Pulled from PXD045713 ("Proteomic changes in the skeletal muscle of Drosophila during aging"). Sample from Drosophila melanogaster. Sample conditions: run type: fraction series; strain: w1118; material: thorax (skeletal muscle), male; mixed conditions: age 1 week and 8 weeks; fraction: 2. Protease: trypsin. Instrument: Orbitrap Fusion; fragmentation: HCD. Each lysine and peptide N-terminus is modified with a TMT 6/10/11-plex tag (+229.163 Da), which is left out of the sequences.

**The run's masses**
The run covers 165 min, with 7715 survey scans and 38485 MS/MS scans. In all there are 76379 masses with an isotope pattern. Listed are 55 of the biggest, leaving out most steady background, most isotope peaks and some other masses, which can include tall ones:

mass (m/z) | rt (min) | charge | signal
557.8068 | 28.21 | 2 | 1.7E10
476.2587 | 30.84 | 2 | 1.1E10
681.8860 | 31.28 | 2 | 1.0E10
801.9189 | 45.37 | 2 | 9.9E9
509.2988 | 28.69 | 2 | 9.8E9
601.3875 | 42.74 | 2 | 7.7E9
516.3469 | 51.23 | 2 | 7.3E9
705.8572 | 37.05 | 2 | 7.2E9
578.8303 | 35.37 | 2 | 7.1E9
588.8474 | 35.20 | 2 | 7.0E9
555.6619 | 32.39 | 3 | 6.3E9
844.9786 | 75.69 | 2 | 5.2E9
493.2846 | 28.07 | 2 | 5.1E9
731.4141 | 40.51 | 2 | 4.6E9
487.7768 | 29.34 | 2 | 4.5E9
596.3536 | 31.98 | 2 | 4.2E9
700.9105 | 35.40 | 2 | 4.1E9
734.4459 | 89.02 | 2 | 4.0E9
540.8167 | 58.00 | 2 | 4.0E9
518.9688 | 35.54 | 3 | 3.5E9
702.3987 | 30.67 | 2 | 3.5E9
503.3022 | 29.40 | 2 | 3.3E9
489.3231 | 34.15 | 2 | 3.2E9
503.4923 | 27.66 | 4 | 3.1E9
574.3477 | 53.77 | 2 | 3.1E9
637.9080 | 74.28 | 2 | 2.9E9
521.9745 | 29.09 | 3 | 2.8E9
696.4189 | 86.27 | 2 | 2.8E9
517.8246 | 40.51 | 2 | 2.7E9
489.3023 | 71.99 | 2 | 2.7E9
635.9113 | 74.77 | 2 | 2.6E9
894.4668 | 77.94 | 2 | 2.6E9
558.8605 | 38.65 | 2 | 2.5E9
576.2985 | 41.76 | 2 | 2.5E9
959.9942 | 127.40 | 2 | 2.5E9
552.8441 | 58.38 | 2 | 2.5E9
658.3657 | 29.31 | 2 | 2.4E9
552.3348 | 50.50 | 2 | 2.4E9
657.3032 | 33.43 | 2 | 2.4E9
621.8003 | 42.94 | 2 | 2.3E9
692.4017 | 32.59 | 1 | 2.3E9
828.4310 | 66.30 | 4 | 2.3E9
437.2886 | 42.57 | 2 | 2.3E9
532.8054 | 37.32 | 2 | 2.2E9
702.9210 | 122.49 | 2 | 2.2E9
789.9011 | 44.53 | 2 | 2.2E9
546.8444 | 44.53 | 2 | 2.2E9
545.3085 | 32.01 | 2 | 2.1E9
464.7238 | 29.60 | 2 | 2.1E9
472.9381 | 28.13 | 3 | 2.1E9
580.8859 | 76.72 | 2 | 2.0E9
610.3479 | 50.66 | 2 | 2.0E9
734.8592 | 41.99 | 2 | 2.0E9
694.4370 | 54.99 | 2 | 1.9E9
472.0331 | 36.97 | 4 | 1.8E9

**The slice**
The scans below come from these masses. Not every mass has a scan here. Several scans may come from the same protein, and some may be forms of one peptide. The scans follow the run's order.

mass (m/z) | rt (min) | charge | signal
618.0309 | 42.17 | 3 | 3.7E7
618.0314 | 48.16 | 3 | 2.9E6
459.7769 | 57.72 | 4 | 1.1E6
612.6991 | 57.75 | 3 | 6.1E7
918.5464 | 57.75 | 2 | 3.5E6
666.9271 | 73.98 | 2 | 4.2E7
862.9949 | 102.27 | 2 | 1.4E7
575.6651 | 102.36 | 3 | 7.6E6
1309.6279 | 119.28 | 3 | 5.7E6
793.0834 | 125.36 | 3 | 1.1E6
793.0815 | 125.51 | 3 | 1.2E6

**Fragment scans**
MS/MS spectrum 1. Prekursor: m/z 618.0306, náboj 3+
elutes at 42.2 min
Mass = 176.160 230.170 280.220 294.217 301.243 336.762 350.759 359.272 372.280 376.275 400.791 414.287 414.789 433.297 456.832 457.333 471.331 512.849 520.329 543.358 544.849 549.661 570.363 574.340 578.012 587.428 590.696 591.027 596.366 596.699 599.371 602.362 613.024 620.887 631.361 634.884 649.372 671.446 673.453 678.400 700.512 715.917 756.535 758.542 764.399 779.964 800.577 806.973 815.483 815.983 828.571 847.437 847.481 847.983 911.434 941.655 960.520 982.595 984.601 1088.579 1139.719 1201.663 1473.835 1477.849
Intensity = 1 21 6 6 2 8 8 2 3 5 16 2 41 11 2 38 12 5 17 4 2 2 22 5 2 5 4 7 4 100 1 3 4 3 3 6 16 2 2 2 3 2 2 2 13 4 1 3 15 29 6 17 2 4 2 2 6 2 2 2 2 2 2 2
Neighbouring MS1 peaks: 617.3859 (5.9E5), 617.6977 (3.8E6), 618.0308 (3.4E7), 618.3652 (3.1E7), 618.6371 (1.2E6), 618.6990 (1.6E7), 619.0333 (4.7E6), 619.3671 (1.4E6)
Peak identities:
- whole tag, 230.17
- b(1)^2, 294.22
- b(2)^2, 350.76
- y(1), 376.28
- b(3)^2, 414.79
- y(2), 433.30
- b(4)^2, 471.33
- y(3), 520.33
- b(5)^2, 544.85
- b(1), 587.43
- precursor-64^3, 596.70
- b(6)^2, 602.36
- y(4)-18, 631.36
- y(4), 649.37
- b(2), 700.51
- y(5), 764.40
- a(3), 800.58
- b(3), 828.57
- y(6)-64, 847.44
- y(6), 911.43
- b(4), 941.66
- y(7)-64, 960.52
- y(8)-64, 1088.58
- b(6)-64, 1139.72
- y(9)-64, 1201.66
Rank 1: KLQIM(ox)DESGK (0.99)
From: General odorant-binding protein 19d (Obp19d, P54192)

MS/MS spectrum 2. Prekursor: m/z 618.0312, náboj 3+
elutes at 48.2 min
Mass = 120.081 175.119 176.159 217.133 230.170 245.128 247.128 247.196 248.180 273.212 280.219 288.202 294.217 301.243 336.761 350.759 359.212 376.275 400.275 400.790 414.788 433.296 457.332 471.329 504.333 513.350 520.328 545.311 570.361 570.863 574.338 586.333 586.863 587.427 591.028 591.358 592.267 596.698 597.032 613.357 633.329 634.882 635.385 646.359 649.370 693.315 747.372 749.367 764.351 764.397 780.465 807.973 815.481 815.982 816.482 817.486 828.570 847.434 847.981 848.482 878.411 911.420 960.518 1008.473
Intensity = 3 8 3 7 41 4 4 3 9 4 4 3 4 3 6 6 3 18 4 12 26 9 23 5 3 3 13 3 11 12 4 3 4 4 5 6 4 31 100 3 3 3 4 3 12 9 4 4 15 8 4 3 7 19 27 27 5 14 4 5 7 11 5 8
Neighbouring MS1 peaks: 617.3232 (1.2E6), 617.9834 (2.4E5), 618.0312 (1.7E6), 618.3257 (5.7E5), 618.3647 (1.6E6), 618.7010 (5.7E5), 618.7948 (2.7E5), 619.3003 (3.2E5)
The same precursor as scan 1, but 6 min later. Shared peaks include scan 1's b(3), b(3)^2, b(4)^2, y(1), y(2), y(3), y(4) and y(5).
Peak identities:
- whole tag, 230.17
- b(1)^2, 294.22
- b(2)^2, 350.76
- y(1), 376.28
- b(3)^2, 414.79
- y(2), 433.30
- b(4)^2, 471.33
- y(3), 520.33
- b(1), 587.43
- precursor-64^3, 596.70
- y(9)^2, 633.33
- y(4), 649.37
- y(5)-17, 747.37
- y(5), 764.40
- b(3), 828.57
- y(6)-64, 847.43
- y(7)-64, 960.52
Rank 1: KLQIM(ox)DESGK (0.99)
From: General odorant-binding protein 19d (Obp19d, P54192)

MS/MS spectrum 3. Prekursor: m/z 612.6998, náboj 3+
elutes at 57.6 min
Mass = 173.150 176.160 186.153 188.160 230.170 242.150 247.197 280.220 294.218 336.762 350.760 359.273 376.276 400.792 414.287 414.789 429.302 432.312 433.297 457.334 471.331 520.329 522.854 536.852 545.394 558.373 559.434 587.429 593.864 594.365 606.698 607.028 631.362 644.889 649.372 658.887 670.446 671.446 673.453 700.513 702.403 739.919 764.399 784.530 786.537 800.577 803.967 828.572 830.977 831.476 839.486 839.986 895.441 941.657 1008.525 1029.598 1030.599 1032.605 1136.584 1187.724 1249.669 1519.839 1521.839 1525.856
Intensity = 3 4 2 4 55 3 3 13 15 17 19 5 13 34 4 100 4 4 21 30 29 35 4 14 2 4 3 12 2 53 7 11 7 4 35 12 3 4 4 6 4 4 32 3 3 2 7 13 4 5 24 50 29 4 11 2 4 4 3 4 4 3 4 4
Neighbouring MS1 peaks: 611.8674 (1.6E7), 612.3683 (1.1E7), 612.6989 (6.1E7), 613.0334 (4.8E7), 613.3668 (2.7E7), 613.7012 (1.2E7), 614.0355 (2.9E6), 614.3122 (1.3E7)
Relative to scan 1, this peptide measures about 15.99 Da lighter. Shared peaks include scan 1's b(3)^2, b(4), b(4)^2, y(1), y(2), y(3), y(4) and y(5). Moved by the same mass, divided by the ion's charge: that scan's b(5)^2 to 536.85, b(6)^2 to 594.37, y(6) to 895.44.
Peak identities:
- whole tag, 230.17
- internal-LQ, 242.15
- b(1)^2, 294.22
- b(2)^2, 350.76
- y(1), 376.28
- b(3)^2, 414.79
- y(2), 433.30
- b(4)^2, 471.33
- y(3), 520.33
- b(5)^2, 536.85
- a(1), 559.43
- b(1), 587.43
- b(6)^2, 594.37
- precursor-18^3, 606.70
- precursor-17^3, 607.03
- y(4)-18, 631.36
- y(4), 649.37
- b(7)^2, 658.89
- b(2), 700.51
- b(8)^2, 702.40
- y(5), 764.40
- a(3), 800.58
- b(3), 828.57
- y(6), 895.44
- b(4), 941.66
- y(7), 1008.53
- y(8), 1136.58
- b(6), 1187.72
- y(9), 1249.67
Rank 1: KLQIMDESGK (0.99)
From: General odorant-binding protein 19d (Obp19d, P54192)

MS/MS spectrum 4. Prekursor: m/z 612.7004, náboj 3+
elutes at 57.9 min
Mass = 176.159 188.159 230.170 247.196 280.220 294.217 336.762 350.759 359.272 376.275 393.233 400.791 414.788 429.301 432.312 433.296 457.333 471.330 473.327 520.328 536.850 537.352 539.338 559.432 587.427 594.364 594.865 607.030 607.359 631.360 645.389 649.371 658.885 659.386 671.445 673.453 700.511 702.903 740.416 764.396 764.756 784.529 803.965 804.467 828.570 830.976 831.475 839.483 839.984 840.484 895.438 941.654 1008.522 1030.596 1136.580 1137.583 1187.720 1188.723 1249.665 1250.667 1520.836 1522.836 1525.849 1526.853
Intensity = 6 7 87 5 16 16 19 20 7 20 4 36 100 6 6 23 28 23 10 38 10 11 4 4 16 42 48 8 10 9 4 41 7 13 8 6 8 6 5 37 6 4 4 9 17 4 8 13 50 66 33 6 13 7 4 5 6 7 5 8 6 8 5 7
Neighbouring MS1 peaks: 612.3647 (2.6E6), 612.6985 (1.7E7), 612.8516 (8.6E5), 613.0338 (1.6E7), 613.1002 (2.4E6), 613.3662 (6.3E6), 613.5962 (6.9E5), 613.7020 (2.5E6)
The same precursor as scan 3 and at about the same time. Shared peaks include that scan's y(2), y(3), y(4), y(5), y(6), y(7), y(8) and y(9).
Peak identities:
- whole tag, 230.17
- b(1)^2, 294.22
- b(2)^2, 350.76
- y(1), 376.28
- b(3)^2, 414.79
- y(2), 433.30
- b(4)^2, 471.33
- y(3), 520.33
- b(5)^2, 536.85
- b(5)^2+i, 537.35
- a(1), 559.43
- b(1), 587.43
- b(6)^2, 594.36
- b(6)^2+i, 594.87
- precursor-17^3, 607.03
- precursor-17^3+i, 607.36
- y(4)-18, 631.36
- y(4), 649.37
- b(7)^2, 658.89
- b(2), 700.51
- y(5), 764.40
- b(3), 828.57
- y(6), 895.44
- b(4), 941.65
- y(7), 1008.52
- y(8), 1136.58
- y(8)+i, 1137.58
- b(6), 1187.72
- b(6)+i, 1188.72
- y(9), 1249.67
- y(9)+i, 1250.67
Rank 1: KLQIMDESGK (0.99)
From: General odorant-binding protein 19d (Obp19d, P54192)

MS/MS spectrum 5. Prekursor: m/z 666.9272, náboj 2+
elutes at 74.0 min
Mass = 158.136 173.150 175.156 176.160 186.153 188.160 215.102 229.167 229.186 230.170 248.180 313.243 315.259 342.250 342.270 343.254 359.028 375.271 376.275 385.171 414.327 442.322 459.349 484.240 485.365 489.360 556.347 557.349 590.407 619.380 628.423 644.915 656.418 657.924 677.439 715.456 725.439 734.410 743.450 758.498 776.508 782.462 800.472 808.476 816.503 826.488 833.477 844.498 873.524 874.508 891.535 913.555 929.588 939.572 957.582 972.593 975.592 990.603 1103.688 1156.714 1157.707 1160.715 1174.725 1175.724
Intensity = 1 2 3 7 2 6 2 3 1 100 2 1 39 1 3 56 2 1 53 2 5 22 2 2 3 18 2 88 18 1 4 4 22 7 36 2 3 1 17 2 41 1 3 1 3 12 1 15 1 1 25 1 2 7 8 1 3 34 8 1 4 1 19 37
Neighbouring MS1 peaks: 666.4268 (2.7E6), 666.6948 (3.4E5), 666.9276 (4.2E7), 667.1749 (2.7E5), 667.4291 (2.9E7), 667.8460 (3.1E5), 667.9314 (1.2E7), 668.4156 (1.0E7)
Peak identities:
- internal-VD, 215.10
- whole tag, 230.17
- a(1), 315.26
- b(1), 343.25
- y(1), 376.28
- a(2), 414.33
- b(2), 442.32
- y(2), 489.36
- b(3), 557.35
- y(3), 590.41
- a(4), 628.42
- b(4), 656.42
- precursor-18^2, 657.92
- y(4), 677.44
- a(5), 715.46
- b(5)-18, 725.44
- b(5), 743.45
- y(5)-18, 758.50
- y(5), 776.51
- a(6), 816.50
- b(6)-18, 826.49
- b(6), 844.50
- y(6)-18, 873.52
- y(6)-17, 874.51
- y(6), 891.54
- a(7), 929.59
- b(7)-18, 939.57
- b(7), 957.58
- y(7)-18, 972.59
- y(7), 990.60
Rank 1: IVDVSTIK (0.99)
From: Probable oligoribonuclease (CG10214, Q9VCI0)

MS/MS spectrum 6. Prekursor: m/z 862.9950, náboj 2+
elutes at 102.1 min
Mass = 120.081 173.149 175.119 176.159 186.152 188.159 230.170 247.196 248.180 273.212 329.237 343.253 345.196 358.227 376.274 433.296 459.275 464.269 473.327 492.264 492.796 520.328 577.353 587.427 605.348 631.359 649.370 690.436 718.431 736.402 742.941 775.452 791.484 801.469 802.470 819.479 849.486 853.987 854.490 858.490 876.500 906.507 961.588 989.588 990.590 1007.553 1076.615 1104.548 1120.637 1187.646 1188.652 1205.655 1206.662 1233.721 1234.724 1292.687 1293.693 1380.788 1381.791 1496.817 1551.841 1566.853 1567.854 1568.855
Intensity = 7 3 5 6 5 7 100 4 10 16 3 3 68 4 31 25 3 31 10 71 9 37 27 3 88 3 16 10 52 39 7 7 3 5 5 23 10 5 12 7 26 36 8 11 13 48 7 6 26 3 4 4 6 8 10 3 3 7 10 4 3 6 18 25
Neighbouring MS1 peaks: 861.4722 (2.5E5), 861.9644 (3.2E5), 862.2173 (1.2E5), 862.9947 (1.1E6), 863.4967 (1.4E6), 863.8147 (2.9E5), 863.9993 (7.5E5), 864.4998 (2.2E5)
Peak identities:
- imm(F), 120.08
- whole tag, 230.17
- b(1), 345.20
- y(1), 376.27
- y(2), 433.30
- a(2), 464.27
- b(2), 492.26
- y(3), 520.33
- a(3), 577.35
- b(3), 605.35
- y(4)-18, 631.36
- y(4), 649.37
- a(4), 690.44
- b(4), 718.43
- y(5), 736.40
- a(5), 791.48
- b(5)-18, 801.47
- b(5), 819.48
- y(6), 849.49
- precursor-18^2, 853.99
- b(6)-18, 858.49
- b(6), 876.50
- y(7), 906.51
- a(7), 961.59
- b(7), 989.59
- b(7)+i, 990.59
- y(8), 1007.55
- b(8), 1076.62
- y(9), 1120.64
- b(9)-18, 1187.65
- b(9)-18+i, 1188.65
- b(9), 1205.66
- y(10), 1233.72
- y(10)+i, 1234.72
- b(10), 1292.69
- b(10)+i, 1293.69
- y(11), 1380.79
- y(11)+i, 1381.79
Rank 1: DFLLTGLSESGK (0.99)
From: Signal recognition particle receptor subunit beta (Q6IDG2)

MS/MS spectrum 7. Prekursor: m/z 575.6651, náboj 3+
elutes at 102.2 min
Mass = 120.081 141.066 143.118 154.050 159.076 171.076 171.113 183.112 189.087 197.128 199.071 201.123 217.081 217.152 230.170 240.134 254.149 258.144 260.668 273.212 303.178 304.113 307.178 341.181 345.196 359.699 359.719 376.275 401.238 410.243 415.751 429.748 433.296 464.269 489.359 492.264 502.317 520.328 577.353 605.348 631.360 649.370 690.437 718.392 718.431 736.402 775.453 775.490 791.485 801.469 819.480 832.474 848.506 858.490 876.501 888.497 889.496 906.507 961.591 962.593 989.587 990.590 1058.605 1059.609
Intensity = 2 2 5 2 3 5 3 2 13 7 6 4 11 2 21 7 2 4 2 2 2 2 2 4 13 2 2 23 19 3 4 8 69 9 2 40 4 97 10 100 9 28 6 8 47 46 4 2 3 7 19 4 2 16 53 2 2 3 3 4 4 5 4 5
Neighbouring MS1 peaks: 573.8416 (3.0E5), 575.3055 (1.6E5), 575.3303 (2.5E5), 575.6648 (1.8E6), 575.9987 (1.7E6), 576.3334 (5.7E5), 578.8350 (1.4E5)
The same neutral mass as scan 6, in a different charge state and at about the same time. Shared peaks include that scan's b(6), b(7), y(1), y(2), y(3), y(4), y(5) and y(7).
Peak identities:
- imm(F), 120.08
- internal-TG-18, 141.07
- internal-GL-28, 143.12
- internal-TG, 159.08
- internal-GL, 171.11
- internal-LS-18, 183.11
- internal-SE-28, 189.09
- internal-SE-18, 199.07
- internal-LS, 201.12
- internal-SE, 217.08
- y(2)^2, 217.15
- whole tag, 230.17
- internal-GLS-18, 240.13
- internal-GLS, 258.14
- y(3)^2, 260.67
- internal-SES, 304.11
- b(1), 345.20
- y(5)-18^2, 359.70
- y(1), 376.28
- y(2), 433.30
- a(2), 464.27
- b(2), 492.26
- y(3)-18, 502.32
- y(3), 520.33
- a(3), 577.35
- b(3), 605.35
- y(4)-18, 631.36
- y(4), 649.37
- a(4), 690.44
- y(5)-18, 718.39
- b(4), 718.43
- y(5), 736.40
- a(5), 791.49
- b(5)-18, 801.47
- b(5), 819.48
- a(6), 848.51
- b(6)-18, 858.49
- b(6), 876.50
- y(7)-18, 888.50
- y(7)-18+i, 889.50
- y(7), 906.51
- a(7), 961.59
- b(7), 989.59
- b(7)+i, 990.59
- b(8)-18, 1058.61
Rank 1: DFLLTGLSESGK (0.99)
From: Signal recognition particle receptor subunit beta (Q6IDG2)

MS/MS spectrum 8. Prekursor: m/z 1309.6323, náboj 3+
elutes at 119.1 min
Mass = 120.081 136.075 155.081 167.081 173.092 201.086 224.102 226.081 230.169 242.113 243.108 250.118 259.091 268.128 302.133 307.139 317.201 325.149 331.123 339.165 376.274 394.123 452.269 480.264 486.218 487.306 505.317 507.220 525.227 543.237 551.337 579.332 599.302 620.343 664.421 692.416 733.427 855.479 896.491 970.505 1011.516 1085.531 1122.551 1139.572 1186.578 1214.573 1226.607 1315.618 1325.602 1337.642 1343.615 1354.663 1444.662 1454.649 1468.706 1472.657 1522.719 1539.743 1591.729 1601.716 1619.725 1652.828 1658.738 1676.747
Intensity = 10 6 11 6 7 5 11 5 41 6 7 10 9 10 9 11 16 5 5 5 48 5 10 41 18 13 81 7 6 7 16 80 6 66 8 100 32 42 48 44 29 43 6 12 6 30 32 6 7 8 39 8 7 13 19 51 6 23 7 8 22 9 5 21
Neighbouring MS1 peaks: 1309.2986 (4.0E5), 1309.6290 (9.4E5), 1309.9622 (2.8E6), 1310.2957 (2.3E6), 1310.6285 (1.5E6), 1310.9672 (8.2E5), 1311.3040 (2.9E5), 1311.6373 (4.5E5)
Peak identities:
- imm(F), 120.08
- imm(Y), 136.08
- internal-GP, 155.08
- internal-TA, 173.09
- internal-AE, 201.09
- internal-GPS-18, 224.10
- whole tag, 230.17
- internal-GPS, 242.11
- internal-NQ, 243.11
- internal-EE, 259.09
- internal-TAE, 302.13
- b(1), 317.20
- internal-SQD, 331.12
- y(1), 376.27
- internal-YDD, 394.12
- a(2), 452.27
- b(2), 480.26
- internal-PSTAE, 486.22
- y(2)-18, 487.31
- y(2), 505.32
- a(3), 551.34
- b(3), 579.33
- internal-PSTAEI, 599.30
- y(3), 620.34
- a(4), 664.42
- b(4), 692.42
- y(4), 733.43
- b(5), 855.48
- y(5), 896.49
- b(6), 970.51
- y(6), 1011.52
- b(7), 1085.53
- y(7)-17, 1122.55
- y(7), 1139.57
- a(8), 1186.58
- b(8), 1214.57
- y(8), 1226.61
- a(9), 1315.62
- b(9)-18, 1325.60
- y(9)-17, 1337.64
- b(9), 1343.62
- y(9), 1354.66
- a(10), 1444.66
- b(10)-18, 1454.65
- y(10), 1468.71
- b(10), 1472.66
- y(11)-17, 1522.72
- y(11), 1539.74
- a(11), 1591.73
- b(11)-18, 1601.72
- b(11), 1619.73
- y(12), 1652.83
- b(12)-18, 1658.74
- b(12), 1676.75
Rank 1: SYVIYDDEEEFGPSTAEIIANQSQDYIDEK (0.99)
From: Muscle-specific protein 300 kDa, isoform I (Msp300, M9MRD6)

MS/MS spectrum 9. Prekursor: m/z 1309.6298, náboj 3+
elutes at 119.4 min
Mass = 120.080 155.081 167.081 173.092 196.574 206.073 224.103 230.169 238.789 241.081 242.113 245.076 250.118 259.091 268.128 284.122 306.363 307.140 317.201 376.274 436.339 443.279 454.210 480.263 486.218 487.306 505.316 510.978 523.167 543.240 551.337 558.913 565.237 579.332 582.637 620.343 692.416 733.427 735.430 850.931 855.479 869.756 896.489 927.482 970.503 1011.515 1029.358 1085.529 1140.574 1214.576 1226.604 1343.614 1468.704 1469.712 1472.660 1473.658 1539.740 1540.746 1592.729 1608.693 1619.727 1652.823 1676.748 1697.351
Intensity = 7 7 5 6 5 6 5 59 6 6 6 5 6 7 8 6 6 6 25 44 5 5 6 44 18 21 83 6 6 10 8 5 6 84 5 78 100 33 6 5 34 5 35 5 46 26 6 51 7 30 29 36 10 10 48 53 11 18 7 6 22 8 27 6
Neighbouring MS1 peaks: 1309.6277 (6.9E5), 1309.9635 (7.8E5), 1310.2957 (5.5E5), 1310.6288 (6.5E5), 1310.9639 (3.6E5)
The same precursor as scan 8 and at about the same time. Shared peaks include scan 8's y(3), y(4), y(5), y(6), y(8), y(10), y(11) and y(12).
Peak identities:
- imm(F), 120.08
- internal-GP, 155.08
- internal-TA, 173.09
- internal-GPS-18, 224.10
- whole tag, 230.17
- internal-EE-18, 241.08
- internal-GPS, 242.11
- internal-DE, 245.08
- internal-EE, 259.09
- b(1), 317.20
- y(1), 376.27
- b(2), 480.26
- internal-PSTAE, 486.22
- y(2)-18, 487.31
- y(2), 505.32
- internal-YDDE, 523.17
- a(3), 551.34
- b(3), 579.33
- y(3), 620.34
- b(4), 692.42
- y(4), 733.43
- b(5), 855.48
- y(5), 896.49
- b(6), 970.50
- y(6), 1011.52
- b(7), 1085.53
- b(8), 1214.58
- y(8), 1226.60
- b(9), 1343.61
- y(10), 1468.70
- y(10)+i, 1469.71
- b(10), 1472.66
- b(10)+i, 1473.66
- y(11), 1539.74
- y(11)+i, 1540.75
- b(11), 1619.73
- y(12), 1652.82
- b(12), 1676.75
Rank 1: SYVIYDDEEEFGPSTAEIIANQSQDYIDEK (0.99)
From: Muscle-specific protein 300 kDa, isoform I (Msp300, M9MRD6)

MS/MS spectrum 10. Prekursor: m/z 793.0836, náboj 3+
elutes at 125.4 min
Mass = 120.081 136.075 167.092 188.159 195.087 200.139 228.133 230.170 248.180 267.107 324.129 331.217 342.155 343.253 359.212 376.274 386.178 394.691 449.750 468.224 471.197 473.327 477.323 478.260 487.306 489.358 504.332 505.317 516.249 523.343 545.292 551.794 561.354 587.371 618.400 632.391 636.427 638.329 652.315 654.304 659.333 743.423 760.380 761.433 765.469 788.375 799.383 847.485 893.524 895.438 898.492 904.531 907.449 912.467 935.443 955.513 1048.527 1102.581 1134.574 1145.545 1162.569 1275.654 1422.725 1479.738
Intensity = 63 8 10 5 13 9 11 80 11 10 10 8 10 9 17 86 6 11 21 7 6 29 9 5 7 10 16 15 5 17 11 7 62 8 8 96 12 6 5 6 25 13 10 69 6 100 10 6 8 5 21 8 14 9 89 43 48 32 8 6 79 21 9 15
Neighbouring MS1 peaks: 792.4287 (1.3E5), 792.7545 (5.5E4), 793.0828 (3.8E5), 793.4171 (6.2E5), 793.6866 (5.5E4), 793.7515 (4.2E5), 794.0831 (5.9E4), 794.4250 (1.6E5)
Peak identities:
- imm(F), 120.08
- internal-GH-28, 167.09
- internal-GH, 195.09
- internal-LN-28, 200.14
- internal-LN, 228.13
- whole tag, 230.17
- internal-HE, 267.11
- internal-GHE, 324.13
- a(1), 331.22
- internal-FGH, 342.16
- b(1), 359.21
- y(1), 376.27
- y(6)^2, 449.75
- internal-FGHE, 471.20
- y(7)^2, 478.26
- y(2)-17, 487.31
- y(2), 504.33
- b(2), 545.29
- y(8)^2, 551.79
- y(3), 561.35
- y(4), 632.39
- b(3), 659.33
- y(5)-18, 743.42
- a(4), 760.38
- y(5), 761.43
- b(4), 788.38
- y(6), 898.49
- a(5), 907.45
- b(5), 935.44
- y(7), 955.51
- b(6), 1048.53
- y(8), 1102.58
- a(7), 1134.57
- b(7)-17, 1145.55
- b(7), 1162.57
- b(8), 1275.65
- b(9), 1422.73
- b(10), 1479.74
Rank 1: EWNEFLNIFGHEAGQK (0.99)
From: Rho GTPase-activating protein 190 (RhoGAPp190, Q9VX32)

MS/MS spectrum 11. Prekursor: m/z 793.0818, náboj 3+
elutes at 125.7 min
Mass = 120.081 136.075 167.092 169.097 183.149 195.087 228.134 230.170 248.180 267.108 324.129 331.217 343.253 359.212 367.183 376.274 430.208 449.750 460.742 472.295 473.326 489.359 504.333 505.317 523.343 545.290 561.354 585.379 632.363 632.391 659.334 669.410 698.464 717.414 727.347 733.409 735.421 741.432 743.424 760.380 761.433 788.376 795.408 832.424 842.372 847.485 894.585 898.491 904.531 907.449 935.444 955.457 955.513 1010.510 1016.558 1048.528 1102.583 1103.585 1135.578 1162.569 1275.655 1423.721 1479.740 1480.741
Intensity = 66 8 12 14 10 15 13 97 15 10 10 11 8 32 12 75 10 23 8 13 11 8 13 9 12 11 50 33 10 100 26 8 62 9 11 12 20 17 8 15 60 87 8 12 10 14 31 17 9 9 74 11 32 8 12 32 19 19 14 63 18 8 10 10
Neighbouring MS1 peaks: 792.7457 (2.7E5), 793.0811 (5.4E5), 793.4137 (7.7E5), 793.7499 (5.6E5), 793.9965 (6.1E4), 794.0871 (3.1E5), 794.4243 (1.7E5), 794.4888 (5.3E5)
The same precursor as scan 10 and at about the same time. Recurring here: scan 10's y(2), y(3), y(4), y(5), y(6), y(6)^2, y(7) and y(8).
Peak identities:
- imm(F), 120.08
- internal-GH-28, 167.09
- internal-GH, 195.09
- internal-LN, 228.13
- whole tag, 230.17
- internal-HE, 267.11
- internal-GHE, 324.13
- a(1), 331.22
- b(1), 359.21
- y(1), 376.27
- y(6)^2, 449.75
- y(2), 504.33
- b(2), 545.29
- y(3), 561.35
- y(4), 632.39
- b(3), 659.33
- y(5)-18, 743.42
- a(4), 760.38
- y(5), 761.43
- b(4), 788.38
- y(6), 898.49
- a(5), 907.45
- b(5), 935.44
- y(7), 955.51
- b(6), 1048.53
- y(8), 1102.58
- y(8)+i, 1103.59
- b(7), 1162.57
- b(8), 1275.66
- b(10), 1479.74
- b(10)+i, 1480.74
Rank 1: EWNEFLNIFGHEAGQK (0.99)
From: Rho GTPase-activating protein 190 (RhoGAPp190, Q9VX32)

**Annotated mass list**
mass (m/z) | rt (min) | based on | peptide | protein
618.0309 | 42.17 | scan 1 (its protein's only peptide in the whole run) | KLQIM(ox)DESGK | Obp19d (rests on one peptide)
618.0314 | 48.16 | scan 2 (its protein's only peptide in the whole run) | KLQIM(ox)DESGK | Obp19d (rests on one peptide)
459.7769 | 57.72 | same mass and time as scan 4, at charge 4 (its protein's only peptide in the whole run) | KLQIMDESGK | Obp19d (rests on one peptide)
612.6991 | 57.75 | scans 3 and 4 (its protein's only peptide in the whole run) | KLQIMDESGK | Obp19d (rests on one peptide)
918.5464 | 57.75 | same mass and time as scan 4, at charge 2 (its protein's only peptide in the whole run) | KLQIMDESGK | Obp19d (rests on one peptide)
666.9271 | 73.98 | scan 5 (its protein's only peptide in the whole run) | IVDVSTIK | CG10214 (rests on one peptide)
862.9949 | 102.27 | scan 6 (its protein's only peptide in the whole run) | DFLLTGLSESGK | Signal recognition particle receptor subunit beta (Q6IDG2) (rests on one peptide)
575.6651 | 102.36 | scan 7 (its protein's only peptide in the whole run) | DFLLTGLSESGK | Signal recognition particle receptor subunit beta (Q6IDG2) (rests on one peptide)
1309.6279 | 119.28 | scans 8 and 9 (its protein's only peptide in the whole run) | SYVIYDDEEEFGPSTAEIIANQSQDYIDEK | Msp300 (rests on one peptide)
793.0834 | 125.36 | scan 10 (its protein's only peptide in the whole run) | EWNEFLNIFGHEAGQK | RhoGAPp190 (rests on one peptide)
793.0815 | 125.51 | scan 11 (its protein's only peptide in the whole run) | EWNEFLNIFGHEAGQK | RhoGAPp190 (rests on one peptide)